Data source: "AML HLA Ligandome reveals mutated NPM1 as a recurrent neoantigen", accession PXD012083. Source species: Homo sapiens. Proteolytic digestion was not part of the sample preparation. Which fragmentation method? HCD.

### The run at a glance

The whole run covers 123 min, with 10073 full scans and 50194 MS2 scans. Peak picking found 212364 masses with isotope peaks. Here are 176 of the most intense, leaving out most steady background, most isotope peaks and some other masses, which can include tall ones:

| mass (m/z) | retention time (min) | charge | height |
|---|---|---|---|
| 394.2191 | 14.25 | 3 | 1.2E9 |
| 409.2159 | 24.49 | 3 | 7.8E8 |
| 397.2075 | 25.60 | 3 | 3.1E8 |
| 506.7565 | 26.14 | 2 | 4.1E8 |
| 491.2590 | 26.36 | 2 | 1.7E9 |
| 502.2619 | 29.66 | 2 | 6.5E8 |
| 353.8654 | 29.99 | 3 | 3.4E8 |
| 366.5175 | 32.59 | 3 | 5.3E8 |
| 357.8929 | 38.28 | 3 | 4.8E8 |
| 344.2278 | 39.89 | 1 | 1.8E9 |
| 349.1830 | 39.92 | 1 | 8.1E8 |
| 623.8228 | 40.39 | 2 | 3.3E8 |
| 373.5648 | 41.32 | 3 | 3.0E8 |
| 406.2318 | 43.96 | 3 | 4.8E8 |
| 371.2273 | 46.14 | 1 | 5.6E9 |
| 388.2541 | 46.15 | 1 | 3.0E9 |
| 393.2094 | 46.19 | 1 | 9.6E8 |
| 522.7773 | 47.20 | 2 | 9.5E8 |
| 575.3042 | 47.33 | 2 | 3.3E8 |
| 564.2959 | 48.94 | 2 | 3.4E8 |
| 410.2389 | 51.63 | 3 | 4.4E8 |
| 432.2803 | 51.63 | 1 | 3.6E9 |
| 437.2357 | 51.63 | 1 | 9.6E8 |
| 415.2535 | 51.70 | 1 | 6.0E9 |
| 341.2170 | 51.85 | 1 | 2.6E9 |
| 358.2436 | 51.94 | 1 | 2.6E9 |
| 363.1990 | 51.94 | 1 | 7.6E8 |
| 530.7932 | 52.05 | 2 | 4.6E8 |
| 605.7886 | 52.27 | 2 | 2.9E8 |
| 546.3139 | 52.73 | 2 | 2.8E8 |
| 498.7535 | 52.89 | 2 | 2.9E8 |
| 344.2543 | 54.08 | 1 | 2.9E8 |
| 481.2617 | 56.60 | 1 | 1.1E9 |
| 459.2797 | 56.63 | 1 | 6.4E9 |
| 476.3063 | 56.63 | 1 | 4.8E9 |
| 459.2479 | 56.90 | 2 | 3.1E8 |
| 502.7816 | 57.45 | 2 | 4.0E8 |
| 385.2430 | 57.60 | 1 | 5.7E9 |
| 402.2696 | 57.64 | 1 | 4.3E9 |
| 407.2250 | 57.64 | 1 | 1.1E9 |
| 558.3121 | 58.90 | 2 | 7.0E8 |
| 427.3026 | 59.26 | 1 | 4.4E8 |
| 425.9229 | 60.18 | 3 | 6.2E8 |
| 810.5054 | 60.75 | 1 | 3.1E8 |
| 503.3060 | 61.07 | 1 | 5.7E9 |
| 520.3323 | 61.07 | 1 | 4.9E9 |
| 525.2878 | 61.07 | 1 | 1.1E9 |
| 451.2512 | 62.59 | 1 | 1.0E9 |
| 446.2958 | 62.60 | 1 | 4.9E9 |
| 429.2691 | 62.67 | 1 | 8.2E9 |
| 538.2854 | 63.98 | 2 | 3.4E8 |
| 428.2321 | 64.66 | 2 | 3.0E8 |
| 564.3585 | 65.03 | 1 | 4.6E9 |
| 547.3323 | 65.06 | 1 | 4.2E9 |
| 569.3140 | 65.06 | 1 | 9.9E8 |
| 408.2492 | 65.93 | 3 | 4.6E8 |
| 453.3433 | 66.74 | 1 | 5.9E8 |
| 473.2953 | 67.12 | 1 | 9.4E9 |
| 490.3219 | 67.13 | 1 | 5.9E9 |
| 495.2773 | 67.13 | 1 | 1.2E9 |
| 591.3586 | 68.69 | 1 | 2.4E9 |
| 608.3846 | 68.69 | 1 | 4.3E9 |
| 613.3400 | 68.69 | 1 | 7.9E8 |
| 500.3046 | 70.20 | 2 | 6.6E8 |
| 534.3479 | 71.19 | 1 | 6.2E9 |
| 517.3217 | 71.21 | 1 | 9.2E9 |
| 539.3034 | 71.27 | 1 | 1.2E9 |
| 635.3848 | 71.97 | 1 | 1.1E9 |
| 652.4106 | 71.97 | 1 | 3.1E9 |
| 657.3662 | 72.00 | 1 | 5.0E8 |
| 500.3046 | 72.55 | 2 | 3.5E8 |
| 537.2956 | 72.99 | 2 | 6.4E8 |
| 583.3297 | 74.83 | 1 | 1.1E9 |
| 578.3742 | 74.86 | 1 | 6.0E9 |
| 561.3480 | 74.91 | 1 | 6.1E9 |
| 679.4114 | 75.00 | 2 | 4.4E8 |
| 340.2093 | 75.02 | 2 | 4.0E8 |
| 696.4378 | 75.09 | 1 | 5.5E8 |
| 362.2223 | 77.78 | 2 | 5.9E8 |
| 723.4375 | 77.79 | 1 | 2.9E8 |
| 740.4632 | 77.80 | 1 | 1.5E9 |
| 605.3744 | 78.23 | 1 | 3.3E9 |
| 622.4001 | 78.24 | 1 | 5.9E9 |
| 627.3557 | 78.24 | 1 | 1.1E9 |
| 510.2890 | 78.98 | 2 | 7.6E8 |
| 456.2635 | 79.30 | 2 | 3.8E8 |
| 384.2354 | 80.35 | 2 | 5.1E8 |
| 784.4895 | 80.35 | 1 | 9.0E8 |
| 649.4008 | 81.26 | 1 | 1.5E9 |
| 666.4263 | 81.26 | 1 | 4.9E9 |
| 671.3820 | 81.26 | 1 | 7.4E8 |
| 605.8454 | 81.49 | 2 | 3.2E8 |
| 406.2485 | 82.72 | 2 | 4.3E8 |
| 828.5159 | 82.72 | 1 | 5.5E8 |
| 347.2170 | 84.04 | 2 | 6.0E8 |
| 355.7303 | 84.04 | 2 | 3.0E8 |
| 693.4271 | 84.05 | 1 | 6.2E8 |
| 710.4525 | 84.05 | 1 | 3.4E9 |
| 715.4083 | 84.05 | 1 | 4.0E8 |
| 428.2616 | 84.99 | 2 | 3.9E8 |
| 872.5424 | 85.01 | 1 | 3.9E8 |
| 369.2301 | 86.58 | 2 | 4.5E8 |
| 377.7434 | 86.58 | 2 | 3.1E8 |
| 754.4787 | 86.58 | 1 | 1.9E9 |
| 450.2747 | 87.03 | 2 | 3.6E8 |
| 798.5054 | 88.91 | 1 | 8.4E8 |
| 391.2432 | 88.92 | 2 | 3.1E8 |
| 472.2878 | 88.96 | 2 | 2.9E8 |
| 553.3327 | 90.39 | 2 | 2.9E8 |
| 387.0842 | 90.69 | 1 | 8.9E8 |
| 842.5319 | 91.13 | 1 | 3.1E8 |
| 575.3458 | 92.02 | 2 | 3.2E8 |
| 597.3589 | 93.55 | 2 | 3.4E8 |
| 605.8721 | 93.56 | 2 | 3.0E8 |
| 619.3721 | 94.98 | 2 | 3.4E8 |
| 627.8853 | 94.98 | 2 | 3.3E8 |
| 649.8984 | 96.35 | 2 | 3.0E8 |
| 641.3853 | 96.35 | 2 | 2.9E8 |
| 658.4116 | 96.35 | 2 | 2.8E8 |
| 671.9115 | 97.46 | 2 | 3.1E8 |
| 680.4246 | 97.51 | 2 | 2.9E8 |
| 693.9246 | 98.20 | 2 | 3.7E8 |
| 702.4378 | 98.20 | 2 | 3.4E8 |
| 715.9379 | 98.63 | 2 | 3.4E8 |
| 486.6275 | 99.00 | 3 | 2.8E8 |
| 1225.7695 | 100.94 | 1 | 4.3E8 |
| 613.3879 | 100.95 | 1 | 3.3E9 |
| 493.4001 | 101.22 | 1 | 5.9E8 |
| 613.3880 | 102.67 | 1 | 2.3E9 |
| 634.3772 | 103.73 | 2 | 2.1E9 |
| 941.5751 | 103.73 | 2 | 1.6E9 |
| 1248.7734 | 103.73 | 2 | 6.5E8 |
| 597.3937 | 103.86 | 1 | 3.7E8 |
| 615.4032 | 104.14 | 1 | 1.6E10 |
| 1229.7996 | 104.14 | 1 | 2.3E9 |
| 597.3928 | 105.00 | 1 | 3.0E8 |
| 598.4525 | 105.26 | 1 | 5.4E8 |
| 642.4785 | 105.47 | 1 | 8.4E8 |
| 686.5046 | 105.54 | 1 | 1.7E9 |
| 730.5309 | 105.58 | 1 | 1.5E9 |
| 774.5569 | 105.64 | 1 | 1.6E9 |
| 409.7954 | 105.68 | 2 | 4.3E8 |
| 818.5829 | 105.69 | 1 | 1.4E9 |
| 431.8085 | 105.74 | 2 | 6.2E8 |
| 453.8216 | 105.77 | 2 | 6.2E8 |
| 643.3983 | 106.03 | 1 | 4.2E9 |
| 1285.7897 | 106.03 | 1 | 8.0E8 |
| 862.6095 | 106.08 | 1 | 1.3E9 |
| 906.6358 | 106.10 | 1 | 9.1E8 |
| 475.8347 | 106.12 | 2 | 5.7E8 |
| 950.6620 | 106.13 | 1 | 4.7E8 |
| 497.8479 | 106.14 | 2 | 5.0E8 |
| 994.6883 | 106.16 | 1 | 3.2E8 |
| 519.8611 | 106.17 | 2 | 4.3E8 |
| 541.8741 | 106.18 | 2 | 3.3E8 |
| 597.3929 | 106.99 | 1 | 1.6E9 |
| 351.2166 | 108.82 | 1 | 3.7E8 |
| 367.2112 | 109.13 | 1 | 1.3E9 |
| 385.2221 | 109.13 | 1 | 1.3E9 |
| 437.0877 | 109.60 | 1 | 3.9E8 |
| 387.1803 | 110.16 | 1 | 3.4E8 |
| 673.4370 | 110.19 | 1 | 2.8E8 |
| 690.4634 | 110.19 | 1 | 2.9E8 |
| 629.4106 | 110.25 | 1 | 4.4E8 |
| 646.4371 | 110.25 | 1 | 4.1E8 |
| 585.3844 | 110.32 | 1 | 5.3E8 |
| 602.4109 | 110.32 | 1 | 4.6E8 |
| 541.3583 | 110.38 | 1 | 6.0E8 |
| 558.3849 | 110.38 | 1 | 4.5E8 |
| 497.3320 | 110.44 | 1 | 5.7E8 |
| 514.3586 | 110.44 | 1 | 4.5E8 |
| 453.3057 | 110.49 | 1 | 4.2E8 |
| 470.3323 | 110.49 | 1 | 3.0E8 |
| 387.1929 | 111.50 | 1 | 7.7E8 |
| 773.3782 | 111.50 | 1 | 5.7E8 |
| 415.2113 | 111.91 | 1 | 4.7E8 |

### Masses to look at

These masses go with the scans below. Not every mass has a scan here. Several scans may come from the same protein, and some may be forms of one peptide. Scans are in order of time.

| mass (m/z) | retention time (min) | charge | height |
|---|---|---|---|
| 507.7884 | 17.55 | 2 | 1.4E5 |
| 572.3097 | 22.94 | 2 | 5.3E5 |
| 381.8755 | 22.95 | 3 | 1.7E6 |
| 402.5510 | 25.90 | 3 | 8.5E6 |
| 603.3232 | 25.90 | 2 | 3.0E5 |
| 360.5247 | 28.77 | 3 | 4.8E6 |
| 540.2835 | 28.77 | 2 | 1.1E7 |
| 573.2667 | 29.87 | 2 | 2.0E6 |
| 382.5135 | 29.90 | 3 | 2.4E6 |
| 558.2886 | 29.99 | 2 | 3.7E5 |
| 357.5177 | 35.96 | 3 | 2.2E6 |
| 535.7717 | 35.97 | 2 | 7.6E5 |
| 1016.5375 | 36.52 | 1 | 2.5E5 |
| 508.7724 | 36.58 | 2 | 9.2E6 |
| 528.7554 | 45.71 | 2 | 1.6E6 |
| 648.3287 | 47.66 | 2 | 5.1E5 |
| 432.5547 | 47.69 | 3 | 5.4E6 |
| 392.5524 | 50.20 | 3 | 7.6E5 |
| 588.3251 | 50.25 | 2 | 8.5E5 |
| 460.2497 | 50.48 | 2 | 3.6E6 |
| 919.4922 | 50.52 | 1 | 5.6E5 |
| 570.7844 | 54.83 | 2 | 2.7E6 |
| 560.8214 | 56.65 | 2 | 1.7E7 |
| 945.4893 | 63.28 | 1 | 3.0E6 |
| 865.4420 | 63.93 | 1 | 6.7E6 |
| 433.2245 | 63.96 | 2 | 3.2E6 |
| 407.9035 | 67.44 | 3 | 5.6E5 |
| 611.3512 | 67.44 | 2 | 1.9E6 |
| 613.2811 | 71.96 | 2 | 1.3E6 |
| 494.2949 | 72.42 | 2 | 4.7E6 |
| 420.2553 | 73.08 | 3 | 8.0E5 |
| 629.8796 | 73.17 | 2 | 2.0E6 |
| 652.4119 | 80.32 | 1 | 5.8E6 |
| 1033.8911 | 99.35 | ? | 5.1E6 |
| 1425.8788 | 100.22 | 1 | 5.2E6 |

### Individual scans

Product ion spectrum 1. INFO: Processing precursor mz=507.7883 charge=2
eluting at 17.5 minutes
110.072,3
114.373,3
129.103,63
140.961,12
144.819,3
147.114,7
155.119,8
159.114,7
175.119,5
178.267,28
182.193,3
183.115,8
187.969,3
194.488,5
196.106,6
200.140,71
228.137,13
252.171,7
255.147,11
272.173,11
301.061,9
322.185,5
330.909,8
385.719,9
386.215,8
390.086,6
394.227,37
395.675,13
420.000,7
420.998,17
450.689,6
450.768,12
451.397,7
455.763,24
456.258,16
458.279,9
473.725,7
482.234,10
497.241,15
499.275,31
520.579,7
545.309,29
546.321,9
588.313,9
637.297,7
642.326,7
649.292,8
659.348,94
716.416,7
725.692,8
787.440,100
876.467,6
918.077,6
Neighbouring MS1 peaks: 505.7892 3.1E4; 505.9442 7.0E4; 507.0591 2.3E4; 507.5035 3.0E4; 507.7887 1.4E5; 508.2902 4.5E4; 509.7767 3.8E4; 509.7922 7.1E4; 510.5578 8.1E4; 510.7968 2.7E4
Fragment ions: 175.119 y1 +R, 272.173 y2 +P, 458.279 y4 +SV, 545.309 y5 +S, 659.348 y6 +N, 787.440 y7 +K, 394.227 y7^2+, 450.768 y8^2+ +I, 228.137 b2 +NI, 255.147 y2-NH3, 642.326 y6-NH3, 200.140 a2, 499.275 prec-NH3^2+
Candidate peptides: {"NIKNSSVPR": 0.99}
Protein: Geminin (GMNN, O75496)

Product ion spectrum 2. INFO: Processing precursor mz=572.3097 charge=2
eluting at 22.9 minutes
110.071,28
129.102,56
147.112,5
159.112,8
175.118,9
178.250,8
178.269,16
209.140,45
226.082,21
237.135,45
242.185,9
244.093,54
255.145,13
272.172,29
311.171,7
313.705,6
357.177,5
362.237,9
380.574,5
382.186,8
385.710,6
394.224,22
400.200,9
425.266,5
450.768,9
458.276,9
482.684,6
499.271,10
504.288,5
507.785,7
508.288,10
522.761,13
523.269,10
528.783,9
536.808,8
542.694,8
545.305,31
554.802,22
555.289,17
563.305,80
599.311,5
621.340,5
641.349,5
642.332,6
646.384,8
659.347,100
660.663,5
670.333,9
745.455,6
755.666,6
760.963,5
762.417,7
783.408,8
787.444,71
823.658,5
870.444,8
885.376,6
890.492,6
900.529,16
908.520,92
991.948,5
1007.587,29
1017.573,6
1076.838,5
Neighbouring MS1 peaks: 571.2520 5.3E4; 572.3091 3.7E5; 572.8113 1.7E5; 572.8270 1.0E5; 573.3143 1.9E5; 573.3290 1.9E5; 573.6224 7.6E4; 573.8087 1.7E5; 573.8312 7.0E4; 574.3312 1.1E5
Compared with scan 1, the neutral mass is about 129.04 Da heavier. Shared peaks include scan 1's y1, y2, y4, y5, y6, y7, y7^2+ and y8^2+. Shifted by that mass: scan 1's b2 to 357.177 (b3 here).
Fragment ions: 175.118 y1 +R, 272.172 y2 +P, 458.276 y4 +SV, 545.305 y5 +S, 659.347 y6 +N, 787.444 y7 +K, 394.224 y7^2+, 900.529 y8 +I, 450.768 y8^2+, 507.785 y9^2+ +N, 244.093 b2 +EN, 357.177 b3 +I, 599.311 b5 +KN, 255.145 y2-NH3, 385.710 y7-NH3^2+, 499.271 y9-NH3^2+, 226.082 b2-H2O, 563.305 prec-H2O^2+, 242.185 int IK
Candidate peptides: {"ENIKNSSVPR": 0.99}
Protein: Geminin (GMNN, O75496)
Looks chimeric with: HVYVGNISKK [z=2] - 147.112 y1, 237.135 b2, 362.237 y3, 400.200 b3, 646.384 y6, 670.333 b6, 745.455 y7, 870.444 b8, 908.520 y8, 1007.587 y9

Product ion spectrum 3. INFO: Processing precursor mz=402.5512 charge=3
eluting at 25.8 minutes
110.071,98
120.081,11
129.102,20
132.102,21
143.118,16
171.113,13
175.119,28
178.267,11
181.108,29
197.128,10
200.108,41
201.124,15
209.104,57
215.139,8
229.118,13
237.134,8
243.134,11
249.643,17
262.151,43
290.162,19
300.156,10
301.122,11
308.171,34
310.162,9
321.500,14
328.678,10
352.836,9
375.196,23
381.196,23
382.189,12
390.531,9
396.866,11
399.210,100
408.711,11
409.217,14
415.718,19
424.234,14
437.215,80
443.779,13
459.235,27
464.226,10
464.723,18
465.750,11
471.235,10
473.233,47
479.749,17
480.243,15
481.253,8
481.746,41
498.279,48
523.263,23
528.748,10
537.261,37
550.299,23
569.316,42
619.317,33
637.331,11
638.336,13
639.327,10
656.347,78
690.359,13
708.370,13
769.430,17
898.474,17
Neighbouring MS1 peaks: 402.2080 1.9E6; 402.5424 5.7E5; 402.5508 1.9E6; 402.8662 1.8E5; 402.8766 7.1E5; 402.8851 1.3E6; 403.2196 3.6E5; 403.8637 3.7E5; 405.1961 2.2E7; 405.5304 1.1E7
Fragment ions: 175.119 y1 +R, 262.151 y2 +S, 399.210 y3 +H, 200.108 y3^2+, 498.279 y4 +V, 249.643 y4^2+, 569.316 y5 +A, 656.347 y6 +S, 328.678 y6^2+, 769.430 y7 +I, 898.474 y8 +E, 209.104 b2 +HA, 308.171 b3 +V, 437.215 b4 +E, 550.299 b5 +I, 637.331 b6 +S, 708.370 b7 +A, 381.196 y3-H2O, 481.253 y4-NH3, 638.336 y6-H2O, 639.327 y6-NH3, 290.162 b3-H2O, 619.317 b6-H2O, 310.162 b6-H2O^2+, 690.359 b7-H2O, 181.108 a2, 409.217 a4, 143.118 int AV-CO, 171.113 int AV, 201.124 int IS, 215.139 int EI-CO, 229.118 int VE, 237.134 int VH, 243.134 int EI, 300.156 int AVE, 110.071 immonium H
Candidate peptides: {"HAVEISAVHSR": 0.99}
Protein: Tudor-interacting repair regulator protein (NUDT16L1, Q9BRJ7)

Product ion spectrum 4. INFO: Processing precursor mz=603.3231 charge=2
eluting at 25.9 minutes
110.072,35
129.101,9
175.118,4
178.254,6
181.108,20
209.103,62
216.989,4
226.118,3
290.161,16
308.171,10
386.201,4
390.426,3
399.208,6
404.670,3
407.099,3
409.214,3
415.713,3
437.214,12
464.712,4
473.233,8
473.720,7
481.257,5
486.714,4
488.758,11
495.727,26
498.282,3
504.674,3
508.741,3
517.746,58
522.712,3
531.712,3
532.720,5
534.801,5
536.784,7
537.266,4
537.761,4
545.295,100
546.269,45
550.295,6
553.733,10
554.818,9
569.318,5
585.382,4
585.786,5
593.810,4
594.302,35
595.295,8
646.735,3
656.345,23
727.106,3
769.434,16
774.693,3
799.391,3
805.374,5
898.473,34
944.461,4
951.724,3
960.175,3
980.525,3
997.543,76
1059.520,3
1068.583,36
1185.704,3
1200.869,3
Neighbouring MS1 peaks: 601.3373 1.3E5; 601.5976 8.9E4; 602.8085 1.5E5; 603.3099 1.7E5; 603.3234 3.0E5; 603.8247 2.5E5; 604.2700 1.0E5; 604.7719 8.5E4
Same neutral mass as scan 3, in a different charge state and at about the same time. The peaks in common include that scan's b5, y1, y3, y4, y5, y6, y7 and y8.
Fragment ions: 175.118 y1 +R, 399.208 y3 +HS, 498.282 y4 +V, 569.318 y5 +A, 656.345 y6 +S, 769.434 y7 +I, 898.473 y8 +E, 997.543 y9 +V, 1068.583 y10 +A, 534.801 y10^2+, 209.103 b2 +HA, 308.171 b3 +V, 437.214 b4 +E, 550.295 b5 +I, 481.257 y4-NH3, 980.525 y9-NH3, 290.161 b3-H2O, 181.108 a2, 110.072 immonium H
Candidate peptides: {"HAVEISAVHSR": 0.99}
Protein: Tudor-interacting repair regulator protein (NUDT16L1, Q9BRJ7)

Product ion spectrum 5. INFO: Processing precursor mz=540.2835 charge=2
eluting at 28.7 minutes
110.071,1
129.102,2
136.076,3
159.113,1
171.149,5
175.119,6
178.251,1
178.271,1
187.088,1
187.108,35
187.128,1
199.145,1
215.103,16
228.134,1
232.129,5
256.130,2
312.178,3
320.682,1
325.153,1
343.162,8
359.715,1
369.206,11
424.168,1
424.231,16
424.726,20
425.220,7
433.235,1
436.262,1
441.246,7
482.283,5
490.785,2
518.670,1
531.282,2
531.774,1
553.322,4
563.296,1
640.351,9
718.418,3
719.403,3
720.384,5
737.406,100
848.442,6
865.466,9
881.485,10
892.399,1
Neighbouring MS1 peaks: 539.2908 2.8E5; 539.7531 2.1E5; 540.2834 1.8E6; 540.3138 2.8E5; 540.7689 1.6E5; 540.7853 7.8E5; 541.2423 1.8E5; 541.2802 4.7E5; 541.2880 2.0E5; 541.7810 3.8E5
Fragment ions: 175.119 y1 +R, 553.322 y4 +HQL, 640.351 y5 +S, 320.682 y5^2+, 737.406 y6 +P, 369.206 y6^2+, 865.466 y7 +Q, 433.235 y7^2+, 215.103 b2 +DV, 343.162 b3 +Q, 719.403 y6-H2O, 720.384 y6-NH3, 848.442 y7-NH3, 424.231 y7-H2O^2+, 424.726 y7-NH3^2+, 325.153 b3-H2O, 187.108 a2, 531.282 prec-H2O^2+, 531.774 prec-NH3^2+, 228.134 int VQ, 563.296 int PSHQL, 110.071 immonium H
Candidate peptides: {"DVQPSHQLR": 0.99}
Protein: PAK4-inhibitor INKA1 (INKA1, Q96EL1)

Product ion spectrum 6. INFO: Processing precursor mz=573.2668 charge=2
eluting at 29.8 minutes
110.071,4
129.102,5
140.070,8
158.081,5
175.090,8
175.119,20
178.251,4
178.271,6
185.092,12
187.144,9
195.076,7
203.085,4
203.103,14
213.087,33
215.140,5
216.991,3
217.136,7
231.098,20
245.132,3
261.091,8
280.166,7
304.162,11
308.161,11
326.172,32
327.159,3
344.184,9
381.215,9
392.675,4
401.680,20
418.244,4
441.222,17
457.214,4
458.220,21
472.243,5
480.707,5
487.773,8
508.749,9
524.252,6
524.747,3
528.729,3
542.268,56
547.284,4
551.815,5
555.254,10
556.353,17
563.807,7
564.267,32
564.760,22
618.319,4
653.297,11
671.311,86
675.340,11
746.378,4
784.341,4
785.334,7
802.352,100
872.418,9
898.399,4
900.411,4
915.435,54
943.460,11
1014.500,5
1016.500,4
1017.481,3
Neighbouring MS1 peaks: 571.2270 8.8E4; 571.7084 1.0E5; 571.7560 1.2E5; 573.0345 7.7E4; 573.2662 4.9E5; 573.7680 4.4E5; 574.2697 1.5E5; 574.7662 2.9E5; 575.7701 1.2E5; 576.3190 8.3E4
Fragment ions: 175.119 y1 +R, 304.162 y2 +E, 441.222 y3 +H, 542.268 y4 +T, 671.311 y5 +E, 802.352 y6 +M, 401.680 y6^2+, 915.435 y7 +L, 458.220 y7^2+, 508.749 y8^2+ +T, 231.098 b2 +ET, 344.184 b3 +L, 653.297 y5-H2O, 784.341 y6-H2O, 392.675 y6-H2O^2+, 213.087 b2-H2O, 326.172 b3-H2O, 457.214 b4-H2O, 203.103 a2, 564.267 prec-H2O^2+, 564.760 prec-NH3^2+, 187.144 int TL-CO, 215.140 int TL, 217.136 int LM-CO, 245.132 int LM, 261.091 int ME, 110.071 immonium H
Candidate peptides: {"ETLMETHER": 0.99}
Protein: 3-hydroxy-3-methylglutaryl-coenzyme A reductase (HMGCR, P04035)

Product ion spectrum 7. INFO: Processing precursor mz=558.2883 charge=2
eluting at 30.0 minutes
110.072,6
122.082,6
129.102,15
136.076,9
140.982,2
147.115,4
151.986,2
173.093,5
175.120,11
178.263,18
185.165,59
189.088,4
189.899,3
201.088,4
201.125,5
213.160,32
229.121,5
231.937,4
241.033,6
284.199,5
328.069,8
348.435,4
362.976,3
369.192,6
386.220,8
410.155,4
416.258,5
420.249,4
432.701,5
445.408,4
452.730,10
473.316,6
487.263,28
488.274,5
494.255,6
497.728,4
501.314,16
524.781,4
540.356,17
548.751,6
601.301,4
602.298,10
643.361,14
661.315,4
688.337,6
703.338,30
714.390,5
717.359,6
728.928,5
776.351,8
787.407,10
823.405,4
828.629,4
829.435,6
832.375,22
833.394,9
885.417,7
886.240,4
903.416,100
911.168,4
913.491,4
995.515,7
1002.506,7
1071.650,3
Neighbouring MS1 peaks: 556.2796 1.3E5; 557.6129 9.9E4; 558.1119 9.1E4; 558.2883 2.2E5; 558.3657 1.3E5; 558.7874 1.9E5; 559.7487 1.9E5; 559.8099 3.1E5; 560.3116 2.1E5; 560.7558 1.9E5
Fragment ions: 175.120 y1 +R, 386.220 y3 +PN, 487.263 y4 +T, 602.298 y5 +D, 703.338 y6 +T, 832.375 y7 +E, 903.416 y8 +A, 213.160 b2 +LV, 284.199 b3 +A, 369.192 y3-NH3, 885.417 y8-H2O, 185.165 a2, 173.093 int AE-CO, 201.088 int AE
Candidate peptides: {"LVAETDTPNR": 0.99}
Protein: 3-hydroxy-3-methylglutaryl-coenzyme A reductase (HMGCR, P04035)

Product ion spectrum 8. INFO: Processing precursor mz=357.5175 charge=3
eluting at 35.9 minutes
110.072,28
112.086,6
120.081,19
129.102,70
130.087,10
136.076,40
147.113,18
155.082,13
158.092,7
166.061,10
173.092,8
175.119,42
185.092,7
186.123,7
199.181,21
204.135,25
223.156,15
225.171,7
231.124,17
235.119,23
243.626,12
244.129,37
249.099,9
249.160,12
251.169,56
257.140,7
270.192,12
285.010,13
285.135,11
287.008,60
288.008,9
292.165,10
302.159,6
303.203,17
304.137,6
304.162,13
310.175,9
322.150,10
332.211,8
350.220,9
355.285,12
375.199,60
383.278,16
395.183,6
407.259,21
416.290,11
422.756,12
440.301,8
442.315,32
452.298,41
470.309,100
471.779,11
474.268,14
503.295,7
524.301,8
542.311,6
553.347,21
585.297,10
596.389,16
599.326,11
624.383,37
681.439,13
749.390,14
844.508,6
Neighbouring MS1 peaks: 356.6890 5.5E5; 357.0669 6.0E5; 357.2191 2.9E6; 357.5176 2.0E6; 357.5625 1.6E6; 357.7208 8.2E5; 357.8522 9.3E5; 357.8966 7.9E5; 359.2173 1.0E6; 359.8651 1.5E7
Fragment ions: 175.119 y1 +R, 304.162 y2 +E, 375.199 y3 +A, 474.268 y4 +V, 749.390 y6 +FQ, 185.092 b2 +SP, 322.150 b3 +H, 158.092 y1-NH3, 585.297 y5-NH3, 304.137 b3-H2O, 110.072 immonium H, 112.086 immonium R-NH3, 120.081 immonium F
Candidate peptides: {"SPHFQVAER": 0.99}
Protein: Serine/threonine-protein phosphatase 2A 56 kDa regulatory subunit delta isoform (PPP2R5D, Q14738) (or a close relative)

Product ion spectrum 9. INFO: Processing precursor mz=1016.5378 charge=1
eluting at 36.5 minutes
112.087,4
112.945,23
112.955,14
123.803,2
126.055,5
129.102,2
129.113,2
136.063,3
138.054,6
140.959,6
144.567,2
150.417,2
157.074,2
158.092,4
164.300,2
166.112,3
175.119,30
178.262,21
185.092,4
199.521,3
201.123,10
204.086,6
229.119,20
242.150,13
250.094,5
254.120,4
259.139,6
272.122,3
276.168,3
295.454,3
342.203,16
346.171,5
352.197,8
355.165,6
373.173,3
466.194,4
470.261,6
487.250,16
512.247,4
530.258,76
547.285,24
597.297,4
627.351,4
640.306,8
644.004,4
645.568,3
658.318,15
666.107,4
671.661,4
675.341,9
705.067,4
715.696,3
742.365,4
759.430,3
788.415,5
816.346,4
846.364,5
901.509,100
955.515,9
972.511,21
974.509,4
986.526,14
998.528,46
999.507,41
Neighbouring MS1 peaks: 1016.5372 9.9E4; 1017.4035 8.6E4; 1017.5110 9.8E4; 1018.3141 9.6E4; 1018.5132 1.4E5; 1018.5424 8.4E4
Fragment ions: 175.119 y1 +R, 276.168 y2 +T, 547.285 y5 +PSS, 675.341 y6 +Q, 901.509 y8 +II, 229.119 b2 +DI, 342.203 b3 +I, 470.261 b4 +Q, 530.258 y5-NH3, 658.318 y6-NH3, 201.123 a2, 998.528 prec-H2O, 999.507 prec-NH3, 185.092 int PS, 242.150 int IQ, 272.122 int PSS, 373.173 int PSST, 112.087 immonium R-NH3, 129.113 immonium R
Candidate peptides: {"DIIQPSSTR": 0.99}
Protein: Propionyl-CoA carboxylase beta chain, mitochondrial (PCCB, P05166)

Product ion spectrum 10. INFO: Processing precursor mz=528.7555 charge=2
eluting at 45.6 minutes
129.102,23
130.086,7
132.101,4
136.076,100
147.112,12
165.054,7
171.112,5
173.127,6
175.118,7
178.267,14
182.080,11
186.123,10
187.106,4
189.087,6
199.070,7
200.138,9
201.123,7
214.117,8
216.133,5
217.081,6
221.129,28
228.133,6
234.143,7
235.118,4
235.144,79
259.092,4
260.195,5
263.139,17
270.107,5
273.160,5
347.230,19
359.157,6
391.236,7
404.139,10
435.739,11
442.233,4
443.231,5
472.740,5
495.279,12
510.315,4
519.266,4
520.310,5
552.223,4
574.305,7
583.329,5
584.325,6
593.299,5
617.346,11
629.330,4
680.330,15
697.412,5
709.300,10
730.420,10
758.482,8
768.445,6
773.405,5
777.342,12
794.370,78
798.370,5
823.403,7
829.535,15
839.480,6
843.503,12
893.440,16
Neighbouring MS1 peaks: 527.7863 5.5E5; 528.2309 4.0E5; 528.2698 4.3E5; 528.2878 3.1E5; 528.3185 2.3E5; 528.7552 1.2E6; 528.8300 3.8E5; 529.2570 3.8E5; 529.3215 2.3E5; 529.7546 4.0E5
Fragment ions: 147.112 y1 +K, 260.195 y2 +L, 391.236 y3 +M, 593.299 y5 +SD, 680.330 y6 +S, 794.370 y7 +N, 893.440 y8 +V, 263.139 b2 +YV, 129.102 y1-H2O, 130.086 y1-NH3, 777.342 y7-NH3, 235.144 a2, 186.123 int VN-CO, 214.117 int VN, 404.139 int NSSD, 136.076 immonium Y
Candidate peptides: {"YVNSSDMLK": 0.99}
Protein: Leucine-rich repeat protein 1 (LRR1, Q96L50)

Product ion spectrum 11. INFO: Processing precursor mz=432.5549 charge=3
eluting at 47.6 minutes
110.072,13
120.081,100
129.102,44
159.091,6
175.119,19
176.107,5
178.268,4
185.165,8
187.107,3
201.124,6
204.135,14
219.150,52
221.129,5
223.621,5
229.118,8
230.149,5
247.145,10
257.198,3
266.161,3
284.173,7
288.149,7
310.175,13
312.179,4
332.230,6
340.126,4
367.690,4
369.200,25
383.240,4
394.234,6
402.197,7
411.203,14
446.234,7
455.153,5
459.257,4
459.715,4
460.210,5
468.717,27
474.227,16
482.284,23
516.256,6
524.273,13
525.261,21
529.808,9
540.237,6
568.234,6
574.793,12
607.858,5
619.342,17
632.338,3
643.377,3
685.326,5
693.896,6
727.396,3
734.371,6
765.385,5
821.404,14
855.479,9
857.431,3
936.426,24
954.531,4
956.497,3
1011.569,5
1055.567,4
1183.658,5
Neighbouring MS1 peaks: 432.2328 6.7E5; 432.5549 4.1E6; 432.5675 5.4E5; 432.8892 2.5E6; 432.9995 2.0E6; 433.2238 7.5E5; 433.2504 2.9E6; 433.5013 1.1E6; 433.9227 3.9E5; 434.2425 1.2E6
Fragment ions: 175.119 y1 +R, 312.179 y2 +H, 369.200 y3 +G, 482.284 y4 +L, 619.342 y5 +H, 310.175 y5^2+, 734.371 y6 +D, 367.690 y6^2+, 821.404 y7 +S, 411.203 y7^2+, 936.426 y8 +D, 468.717 y8^2+, 525.261 y9^2+ +I, 574.793 y10^2+ +V, 247.145 b2 +FV, 402.197 y7-H2O^2+, 459.715 y8-H2O^2+, 460.210 y8-NH3^2+, 516.256 y9-H2O^2+, 219.150 a2, 332.230 a3, 201.124 int ID-CO, 229.118 int ID, 340.126 int SDH, 455.153 int DSDH, 110.072 immonium H, 120.081 immonium F
Candidate peptides: {"FVIDSDHLGHR": 0.99}
Protein: Bifunctional coenzyme A synthase (COASY, Q13057)

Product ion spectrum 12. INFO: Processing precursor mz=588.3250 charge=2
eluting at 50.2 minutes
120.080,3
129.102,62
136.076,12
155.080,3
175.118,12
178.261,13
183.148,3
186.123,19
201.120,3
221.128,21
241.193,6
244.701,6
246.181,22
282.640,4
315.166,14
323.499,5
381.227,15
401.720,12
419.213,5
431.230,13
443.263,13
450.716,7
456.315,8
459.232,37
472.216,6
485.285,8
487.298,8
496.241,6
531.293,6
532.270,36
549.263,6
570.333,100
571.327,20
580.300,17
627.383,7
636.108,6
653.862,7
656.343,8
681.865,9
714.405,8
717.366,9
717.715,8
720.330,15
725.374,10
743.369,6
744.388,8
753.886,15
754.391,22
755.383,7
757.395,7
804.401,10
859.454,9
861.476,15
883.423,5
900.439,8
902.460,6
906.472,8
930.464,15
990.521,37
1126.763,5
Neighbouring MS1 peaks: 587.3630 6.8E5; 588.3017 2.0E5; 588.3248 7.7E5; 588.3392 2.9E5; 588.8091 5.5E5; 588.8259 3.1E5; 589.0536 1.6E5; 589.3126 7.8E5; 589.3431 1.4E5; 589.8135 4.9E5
Fragment ions: 246.181 y2 +KV, 456.315 y4 +PI, 627.383 y6 +GN, 714.405 y7 +S, 861.476 y8 +F, 990.521 y9 +E, 186.123 b2 +GK, 315.166 b3 +E, 549.263 b5 +FS, 720.330 b7 +GN, 930.464 b9 +PI, 120.080 immonium F
Candidate peptides: {"GKEFSGNPIKV": 0.99}
Protein: RNA-binding protein FUS (FUS, P35637)

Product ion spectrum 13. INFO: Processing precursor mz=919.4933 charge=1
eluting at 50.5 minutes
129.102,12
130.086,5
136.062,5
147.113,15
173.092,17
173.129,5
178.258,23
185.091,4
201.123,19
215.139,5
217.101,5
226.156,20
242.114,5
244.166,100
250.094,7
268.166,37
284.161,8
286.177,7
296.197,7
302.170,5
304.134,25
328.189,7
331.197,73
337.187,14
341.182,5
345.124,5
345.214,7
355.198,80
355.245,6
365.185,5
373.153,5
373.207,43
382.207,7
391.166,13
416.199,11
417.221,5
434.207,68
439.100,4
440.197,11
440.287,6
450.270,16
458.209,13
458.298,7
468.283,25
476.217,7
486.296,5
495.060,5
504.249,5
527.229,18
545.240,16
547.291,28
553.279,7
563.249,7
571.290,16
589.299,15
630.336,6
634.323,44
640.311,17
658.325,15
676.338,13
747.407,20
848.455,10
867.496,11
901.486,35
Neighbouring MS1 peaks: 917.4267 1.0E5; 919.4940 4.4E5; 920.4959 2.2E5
Fragment ions: 147.113 y1 +K, 244.166 y2 +P, 331.197 y3 +S, 434.207 y4 +C, 547.291 y5 +I, 634.323 y6 +S, 747.407 y7 +L, 848.455 y8 +T, 173.092 b2 +AT, 286.177 b3 +L, 373.207 b4 +S, 486.296 b5 +I, 589.299 b6 +C, 676.338 b7 +S, 129.102 y1-H2O, 226.156 y2-H2O, 416.199 y4-H2O, 355.198 b4-H2O, 468.283 b5-H2O, 571.290 b6-H2O, 658.325 b7-H2O, 345.214 a4, 458.298 a5, 901.486 prec-H2O, 173.129 int LS-CO, 185.091 int SP, 201.123 int LS, 215.139 int TL, 217.101 int IC, 284.161 int TLS-H2O, 302.170 int TLS, 304.134 int SIC, 391.166 int SICS
Candidate peptides: {"ATLSICSPK": 0.99}
Protein: E3 ubiquitin/ISG15 ligase TRIM25 (TRIM25, Q14258)

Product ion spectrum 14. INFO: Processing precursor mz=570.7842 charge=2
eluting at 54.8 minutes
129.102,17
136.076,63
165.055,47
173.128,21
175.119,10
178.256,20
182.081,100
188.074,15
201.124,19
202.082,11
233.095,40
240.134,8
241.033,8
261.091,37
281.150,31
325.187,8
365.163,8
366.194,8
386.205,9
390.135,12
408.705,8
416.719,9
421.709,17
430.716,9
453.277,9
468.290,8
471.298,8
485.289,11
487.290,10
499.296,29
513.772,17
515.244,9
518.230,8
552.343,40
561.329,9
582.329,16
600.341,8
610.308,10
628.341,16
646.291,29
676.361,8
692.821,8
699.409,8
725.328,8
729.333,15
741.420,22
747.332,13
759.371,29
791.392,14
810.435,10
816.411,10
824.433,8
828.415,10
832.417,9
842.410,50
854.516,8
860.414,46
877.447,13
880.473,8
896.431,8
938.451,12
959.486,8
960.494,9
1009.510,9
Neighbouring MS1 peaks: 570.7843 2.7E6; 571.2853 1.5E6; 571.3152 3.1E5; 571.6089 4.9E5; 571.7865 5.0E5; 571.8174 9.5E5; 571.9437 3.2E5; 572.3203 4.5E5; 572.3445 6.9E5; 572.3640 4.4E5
Fragment ions: 182.081 y1 +Y, 281.150 y2 +V, 880.473 y7, 1009.510 y8 +E, 261.091 b2 +ME, 390.135 b3 +E, 518.230 b4 +K, 646.291 b5 +Q, 759.371 b6 +L, 860.414 b7 +T, 430.716 b7^2+, 959.486 b8 +V, 842.410 b7-H2O, 421.709 b7-H2O^2+, 233.095 a2, 173.128 int TV-CO, 201.124 int TV, 386.205 int EKQ, 515.244 int EEKQ, 136.076 immonium Y, 960.494 b8 isotope
Candidate peptides: {"MEEKQLTVY": 0.99}
Protein: Zinc finger and BTB domain-containing protein 11 (ZBTB11, O95625)

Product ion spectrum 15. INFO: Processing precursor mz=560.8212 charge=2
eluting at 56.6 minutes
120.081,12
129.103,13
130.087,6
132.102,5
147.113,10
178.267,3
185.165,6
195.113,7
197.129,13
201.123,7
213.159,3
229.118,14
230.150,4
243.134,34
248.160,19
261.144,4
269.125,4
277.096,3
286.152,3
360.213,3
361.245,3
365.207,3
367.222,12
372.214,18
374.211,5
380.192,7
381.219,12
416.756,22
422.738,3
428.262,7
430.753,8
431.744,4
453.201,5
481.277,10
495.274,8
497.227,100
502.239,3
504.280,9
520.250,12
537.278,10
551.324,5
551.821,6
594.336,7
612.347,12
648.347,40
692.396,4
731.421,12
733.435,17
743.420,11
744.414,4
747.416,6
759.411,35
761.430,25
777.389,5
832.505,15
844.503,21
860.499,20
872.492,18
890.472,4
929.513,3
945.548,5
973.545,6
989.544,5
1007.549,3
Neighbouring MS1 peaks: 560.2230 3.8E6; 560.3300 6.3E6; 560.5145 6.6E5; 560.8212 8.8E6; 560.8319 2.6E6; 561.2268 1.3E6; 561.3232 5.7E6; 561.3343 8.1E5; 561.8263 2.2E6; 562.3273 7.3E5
Fragment ions: 132.102 y1 +I, 261.144 y2 +E, 360.213 y3 +V, 286.152 b2 +ER, 520.250 b4 +YA, 648.347 b5 +K, 761.430 b6 +I, 381.219 b6^2+, 860.499 b7 +V, 430.753 b7^2+, 989.544 b8 +E, 495.274 b8^2+, 243.134 y2-H2O, 269.125 b2-NH3, 502.239 b4-H2O, 743.420 b6-H2O, 372.214 b6-H2O^2+, 733.435 a6, 832.505 a7, 551.821 prec-H2O^2+
Candidate peptides: {"ERYAKIVEI": 0.99}
Protein: Sodium/potassium-transporting ATPase subunit alpha-1 (ATP1A1, P05023)

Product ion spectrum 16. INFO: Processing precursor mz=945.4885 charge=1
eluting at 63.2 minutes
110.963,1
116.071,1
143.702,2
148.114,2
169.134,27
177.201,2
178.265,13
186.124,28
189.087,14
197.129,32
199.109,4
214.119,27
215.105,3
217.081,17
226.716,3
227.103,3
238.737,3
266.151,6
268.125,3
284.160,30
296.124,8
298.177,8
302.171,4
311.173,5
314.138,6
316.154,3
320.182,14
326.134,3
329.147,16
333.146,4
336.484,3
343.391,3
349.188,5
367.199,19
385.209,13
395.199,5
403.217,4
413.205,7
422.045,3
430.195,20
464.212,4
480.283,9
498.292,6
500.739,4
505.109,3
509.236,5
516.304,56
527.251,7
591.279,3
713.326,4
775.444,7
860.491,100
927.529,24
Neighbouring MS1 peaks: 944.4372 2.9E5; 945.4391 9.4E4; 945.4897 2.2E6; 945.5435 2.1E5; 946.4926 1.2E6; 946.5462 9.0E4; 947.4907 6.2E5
Fragment ions: 320.182 y3 +STL, 516.304 y5 +PV, 214.119 b2 +NV, 329.147 b3 +D, 430.195 b4 +T, 527.251 b5 +P, 302.171 y3-H2O, 498.292 y5-H2O, 509.236 b5-H2O, 186.124 a2, 266.151 int PVS-H2O, 284.160 int PVS, 296.124 int DTP-H2O, 298.177 int TPV, 314.138 int DTP, 385.209 int TPVS, 413.205 int VDTP
Candidate peptides: {"NVDTPVSTL": 0.98}
Protein: Leucine-rich repeat protein 1 (LRR1, Q96L50)

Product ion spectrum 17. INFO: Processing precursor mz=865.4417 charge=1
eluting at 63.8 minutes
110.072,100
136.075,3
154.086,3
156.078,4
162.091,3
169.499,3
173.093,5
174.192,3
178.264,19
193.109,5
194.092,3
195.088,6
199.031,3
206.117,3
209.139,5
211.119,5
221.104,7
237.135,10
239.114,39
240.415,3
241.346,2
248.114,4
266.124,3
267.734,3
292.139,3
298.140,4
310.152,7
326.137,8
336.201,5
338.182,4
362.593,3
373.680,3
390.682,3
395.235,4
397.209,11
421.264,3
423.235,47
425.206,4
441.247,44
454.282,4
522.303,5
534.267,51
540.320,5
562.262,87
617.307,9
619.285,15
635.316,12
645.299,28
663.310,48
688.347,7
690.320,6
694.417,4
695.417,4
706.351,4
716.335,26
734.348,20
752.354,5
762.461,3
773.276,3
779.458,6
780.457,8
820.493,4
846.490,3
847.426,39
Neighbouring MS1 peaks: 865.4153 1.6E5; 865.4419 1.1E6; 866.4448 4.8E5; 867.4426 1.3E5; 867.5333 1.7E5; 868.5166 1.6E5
Fragment ions: 441.247 y4, 540.320 y5 +V, 326.137 b3 +(-17.03)-QDV, 425.206 b4 +V, 562.262 b5 +H, 663.310 b6 +T, 734.348 b7 +A, 423.235 y4-H2O, 522.303 y5-H2O, 645.299 b6-H2O, 716.335 b7-H2O, 298.140 a3, 397.209 a4, 534.267 a5, 635.316 a6, 706.351 a7, 847.426 prec-H2O, 173.093 int TA, 209.139 int VH-CO, 211.119 int HT-CO, 221.104 int HT-H2O, 237.135 int VH, 239.114 int HT, 292.139 int HTA-H2O, 310.152 int HTA, 336.201 int VVH, 338.182 int VHT, 110.072 immonium H
Candidate peptides: {"(-17.03)-QDVVHTAL": 0.99}
Protein: Mitochondrial coenzyme A diphosphatase NUDT8 (NUDT8, Q8WV74)

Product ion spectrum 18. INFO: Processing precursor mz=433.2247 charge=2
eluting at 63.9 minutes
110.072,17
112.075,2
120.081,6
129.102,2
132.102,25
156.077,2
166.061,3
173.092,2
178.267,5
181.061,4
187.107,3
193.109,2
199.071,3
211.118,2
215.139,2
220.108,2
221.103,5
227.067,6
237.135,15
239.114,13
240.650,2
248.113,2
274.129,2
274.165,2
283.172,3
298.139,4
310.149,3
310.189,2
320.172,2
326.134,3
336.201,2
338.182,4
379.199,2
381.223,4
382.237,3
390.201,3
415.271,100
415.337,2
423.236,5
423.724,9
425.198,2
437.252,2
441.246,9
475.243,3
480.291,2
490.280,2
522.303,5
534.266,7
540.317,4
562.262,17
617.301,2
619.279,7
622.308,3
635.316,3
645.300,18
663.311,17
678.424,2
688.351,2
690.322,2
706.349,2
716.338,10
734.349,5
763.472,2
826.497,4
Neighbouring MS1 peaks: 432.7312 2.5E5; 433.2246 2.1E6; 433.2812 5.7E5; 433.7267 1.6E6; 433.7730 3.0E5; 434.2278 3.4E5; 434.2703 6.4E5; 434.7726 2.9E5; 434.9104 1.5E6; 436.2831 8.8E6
Same neutral mass as scan 17, in a different charge state and at about the same time. Shared peaks include scan 17's b3, b5, b6, b7, y4 and y5.
Fragment ions: 132.102 y1 +L, 441.246 y4 +HTA, 540.317 y5 +V, 227.067 b2 +(-17.03)-QD, 326.134 b3 +V, 562.262 b5 +VH, 663.311 b6 +T, 734.349 b7 +A, 423.236 y4-H2O, 522.303 y5-H2O, 645.300 b6-H2O, 716.338 b7-H2O, 199.071 a2, 298.139 a3, 534.266 a5, 635.316 a6, 706.349 a7, 310.149 int HTA, 320.172 int VHT-H2O, 336.201 int VVH, 338.182 int VHT, 437.252 int VVHT, 110.072 immonium H
Candidate peptides: {"(-17.03)-QDVVHTAL": 0.99}
Protein: Mitochondrial coenzyme A diphosphatase NUDT8 (NUDT8, Q8WV74)

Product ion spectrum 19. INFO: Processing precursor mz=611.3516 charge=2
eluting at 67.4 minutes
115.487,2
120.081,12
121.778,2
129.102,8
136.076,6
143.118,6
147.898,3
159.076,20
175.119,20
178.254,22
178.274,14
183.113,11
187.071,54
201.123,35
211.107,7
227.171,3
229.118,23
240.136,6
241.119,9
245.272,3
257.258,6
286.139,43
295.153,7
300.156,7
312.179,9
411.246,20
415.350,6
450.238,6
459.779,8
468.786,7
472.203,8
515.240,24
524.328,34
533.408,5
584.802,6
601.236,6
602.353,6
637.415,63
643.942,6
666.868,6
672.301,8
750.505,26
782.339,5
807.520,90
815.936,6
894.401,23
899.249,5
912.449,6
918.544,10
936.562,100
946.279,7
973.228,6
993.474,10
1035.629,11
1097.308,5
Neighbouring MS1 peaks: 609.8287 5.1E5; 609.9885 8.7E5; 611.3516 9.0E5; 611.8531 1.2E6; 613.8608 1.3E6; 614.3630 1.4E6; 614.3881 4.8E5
Fragment ions: 175.119 y1 +R, 312.179 y2 +H, 411.246 y3 +V, 524.328 y4 +I, 637.415 y5 +L, 750.505 y6 +I, 807.520 y7 +G, 936.562 y8 +E, 468.786 y8^2+, 1035.629 y9 +V, 187.071 b2 +DA, 286.139 b3 +V, 472.203 b5 +EG, 295.153 y2-NH3, 918.544 y8-H2O, 459.779 y8-H2O^2+, 159.076 a2, 201.123 int VE-CO, 211.107 int VE-H2O, 229.118 int VE, 300.156 int AVE
Candidate peptides: {"DAVEGILIVHR": 0.99}
Protein: SHC SH2 domain-binding protein 1 (SHCBP1, Q8NEM2)

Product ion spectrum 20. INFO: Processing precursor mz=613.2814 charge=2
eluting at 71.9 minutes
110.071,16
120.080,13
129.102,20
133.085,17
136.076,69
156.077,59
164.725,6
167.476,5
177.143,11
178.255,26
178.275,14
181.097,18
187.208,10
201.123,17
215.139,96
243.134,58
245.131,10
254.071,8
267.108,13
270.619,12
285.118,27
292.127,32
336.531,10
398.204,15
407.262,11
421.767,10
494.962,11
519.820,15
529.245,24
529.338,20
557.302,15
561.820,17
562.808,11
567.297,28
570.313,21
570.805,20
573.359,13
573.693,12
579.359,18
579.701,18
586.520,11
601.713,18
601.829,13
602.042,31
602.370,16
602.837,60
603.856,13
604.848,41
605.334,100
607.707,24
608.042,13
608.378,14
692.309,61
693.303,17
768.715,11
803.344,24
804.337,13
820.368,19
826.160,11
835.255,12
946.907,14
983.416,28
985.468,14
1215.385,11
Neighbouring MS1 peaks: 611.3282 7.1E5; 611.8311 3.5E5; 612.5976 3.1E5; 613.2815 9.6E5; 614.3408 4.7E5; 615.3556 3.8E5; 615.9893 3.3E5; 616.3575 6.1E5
Fragment ions: 156.077 y1 +H, 285.118 y2 +E, 398.204 y3 +L, 529.245 y4 +M, 692.309 y5 +Y, 820.368 y6 +Q, 243.134 b2 +LE, 267.108 y2-H2O, 803.344 y6-NH3, 215.139 a2, 110.071 immonium H, 136.076 immonium Y
Candidate peptides: {"LEYQYMLEH": 0.99}
Protein: Kinetochore-associated protein 1 (KNTC1, P50748)

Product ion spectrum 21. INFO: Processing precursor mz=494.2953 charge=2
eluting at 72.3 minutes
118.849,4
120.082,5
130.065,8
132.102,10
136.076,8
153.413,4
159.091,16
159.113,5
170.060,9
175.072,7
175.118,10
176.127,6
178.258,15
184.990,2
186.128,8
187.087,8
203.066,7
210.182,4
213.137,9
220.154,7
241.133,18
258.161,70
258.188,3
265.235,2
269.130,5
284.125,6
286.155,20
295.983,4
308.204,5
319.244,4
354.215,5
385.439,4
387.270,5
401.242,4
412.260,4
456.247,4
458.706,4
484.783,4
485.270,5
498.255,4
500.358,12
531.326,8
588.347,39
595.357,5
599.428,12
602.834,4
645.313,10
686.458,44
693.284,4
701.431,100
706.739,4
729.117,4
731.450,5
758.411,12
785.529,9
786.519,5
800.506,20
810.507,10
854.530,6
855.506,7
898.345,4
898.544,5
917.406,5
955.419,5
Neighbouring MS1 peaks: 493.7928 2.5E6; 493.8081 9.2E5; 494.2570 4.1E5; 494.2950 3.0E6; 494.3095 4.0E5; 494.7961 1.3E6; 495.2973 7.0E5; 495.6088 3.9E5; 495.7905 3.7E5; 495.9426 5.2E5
Fragment ions: 175.118 y1 +R, 387.270 y3 +VL, 500.358 y4 +L, 599.428 y5 +V, 686.458 y6 +S, 785.529 y7 +V, 203.066 b2 +DS, 854.530 y8-H2O, 284.125 b3-H2O, 175.072 a2
Candidate peptides: {"DSVSVLVLR": 0.99}
Protein: Kinetochore-associated protein 1 (KNTC1, P50748)

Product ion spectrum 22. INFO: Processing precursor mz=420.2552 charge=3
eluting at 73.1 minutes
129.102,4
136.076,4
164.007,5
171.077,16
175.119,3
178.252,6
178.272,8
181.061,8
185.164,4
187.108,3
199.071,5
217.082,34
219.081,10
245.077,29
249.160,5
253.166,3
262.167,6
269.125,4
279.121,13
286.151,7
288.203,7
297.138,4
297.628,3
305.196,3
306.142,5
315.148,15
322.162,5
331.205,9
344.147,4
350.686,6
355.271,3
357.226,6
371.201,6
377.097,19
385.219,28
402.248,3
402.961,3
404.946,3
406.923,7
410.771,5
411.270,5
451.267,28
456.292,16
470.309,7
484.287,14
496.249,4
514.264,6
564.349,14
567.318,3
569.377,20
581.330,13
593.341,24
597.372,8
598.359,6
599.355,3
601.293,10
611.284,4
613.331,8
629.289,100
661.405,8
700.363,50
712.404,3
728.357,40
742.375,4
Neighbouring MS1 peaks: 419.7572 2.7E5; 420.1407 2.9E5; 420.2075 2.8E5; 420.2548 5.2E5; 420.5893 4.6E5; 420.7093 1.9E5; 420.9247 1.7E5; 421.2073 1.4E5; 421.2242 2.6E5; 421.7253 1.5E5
Fragment ions: 451.267 y3 +LRY, 564.349 y4 +L, 661.405 y5 +P, 331.205 y5^2+, 355.271 b3 +KLI, 598.359 b5 +EN, 581.330 b5-NH3, 136.076 immonium Y
Candidate peptides: {"KLIENPLLRY": 0.90}
Protein: SHC SH2 domain-binding protein 1 (SHCBP1, Q8NEM2)

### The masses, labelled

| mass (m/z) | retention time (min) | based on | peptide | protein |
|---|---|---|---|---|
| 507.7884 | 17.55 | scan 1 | NIKNSSVPR | GMNN |
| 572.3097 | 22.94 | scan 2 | ENIKNSSVPR | GMNN |
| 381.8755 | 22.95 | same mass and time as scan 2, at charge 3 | ENIKNSSVPR | GMNN |
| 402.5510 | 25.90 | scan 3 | HAVEISAVHSR | NUDT16L1 |
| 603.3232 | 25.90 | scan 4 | HAVEISAVHSR | NUDT16L1 |
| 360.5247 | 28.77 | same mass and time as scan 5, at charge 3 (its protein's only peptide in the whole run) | DVQPSHQLR | INKA1 (rests on one peptide) |
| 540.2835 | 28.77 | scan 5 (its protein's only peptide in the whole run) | DVQPSHQLR | INKA1 (rests on one peptide) |
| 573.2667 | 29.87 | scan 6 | ETLMETHER | HMGCR |
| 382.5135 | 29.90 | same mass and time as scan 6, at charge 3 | ETLMETHER | HMGCR |
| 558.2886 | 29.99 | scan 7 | LVAETDTPNR | HMGCR |
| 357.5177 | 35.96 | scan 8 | SPHFQVAER | PPP2R5D (or a close relative) |
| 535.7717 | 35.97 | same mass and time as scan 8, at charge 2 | SPHFQVAER | PPP2R5D (or a close relative) |
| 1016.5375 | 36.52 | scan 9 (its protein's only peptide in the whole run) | DIIQPSSTR | PCCB (rests on one peptide) |
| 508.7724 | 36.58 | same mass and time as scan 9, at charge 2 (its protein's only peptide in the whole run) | DIIQPSSTR | PCCB (rests on one peptide) |
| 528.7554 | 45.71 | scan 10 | YVNSSDMLK | LRR1 |
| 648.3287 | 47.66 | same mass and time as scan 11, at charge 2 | FVIDSDHLGHR | COASY |
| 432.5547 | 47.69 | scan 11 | FVIDSDHLGHR | COASY |
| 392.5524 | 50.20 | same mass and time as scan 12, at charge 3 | GKEFSGNPIKV | FUS |
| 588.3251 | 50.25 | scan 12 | GKEFSGNPIKV | FUS |
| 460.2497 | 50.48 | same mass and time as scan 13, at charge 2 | ATLSICSPK | TRIM25 |
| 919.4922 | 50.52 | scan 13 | ATLSICSPK | TRIM25 |
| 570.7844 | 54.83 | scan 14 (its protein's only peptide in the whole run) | MEEKQLTVY | ZBTB11 (rests on one peptide) |
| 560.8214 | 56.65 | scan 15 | ERYAKIVEI | ATP1A1 |
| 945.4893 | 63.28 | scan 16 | NVDTPVSTL | LRR1 |
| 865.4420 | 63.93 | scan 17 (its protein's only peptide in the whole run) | (-17.03)-QDVVHTAL | NUDT8 (rests on one peptide) |
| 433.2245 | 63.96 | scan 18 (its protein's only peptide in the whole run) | (-17.03)-QDVVHTAL | NUDT8 (rests on one peptide) |
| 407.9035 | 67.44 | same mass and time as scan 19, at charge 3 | DAVEGILIVHR | SHCBP1 |
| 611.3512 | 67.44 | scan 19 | DAVEGILIVHR | SHCBP1 |
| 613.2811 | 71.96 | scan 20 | LEYQYMLEH | KNTC1 |
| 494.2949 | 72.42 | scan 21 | DSVSVLVLR | KNTC1 |
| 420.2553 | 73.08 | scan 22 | KLIENPLLRY | SHCBP1 |
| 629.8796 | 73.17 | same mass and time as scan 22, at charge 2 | KLIENPLLRY | SHCBP1 |
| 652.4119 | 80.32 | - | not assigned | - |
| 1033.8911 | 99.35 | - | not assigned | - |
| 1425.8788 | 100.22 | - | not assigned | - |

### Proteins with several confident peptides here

- Scans 1 and 2: 2 peptides of Geminin (GMNN, O75496). These scans cover residues 14-23 of its 209 residues.
- Scans 6 and 7: 2 peptides of 3-hydroxy-3-methylglutaryl-coenzyme A reductase (HMGCR, P04035). These scans cover residues 403-412 and 482-490 of its 888 residues.
- Scans 10 and 16: 2 peptides of Leucine-rich repeat protein 1 (LRR1, Q96L50). These scans cover residues 115-123 and 406-414 of its 414 residues.
- Scans 19 and 22: 2 peptides of SHC SH2 domain-binding protein 1 (SHCBP1, Q8NEM2). These scans cover residues 300-309 and 442-452 of its 672 residues.
- Scans 20 and 21: 2 peptides of Kinetochore-associated protein 1 (KNTC1, P50748). These scans cover residues 381-389 and 1571-1579 of its 2209 residues.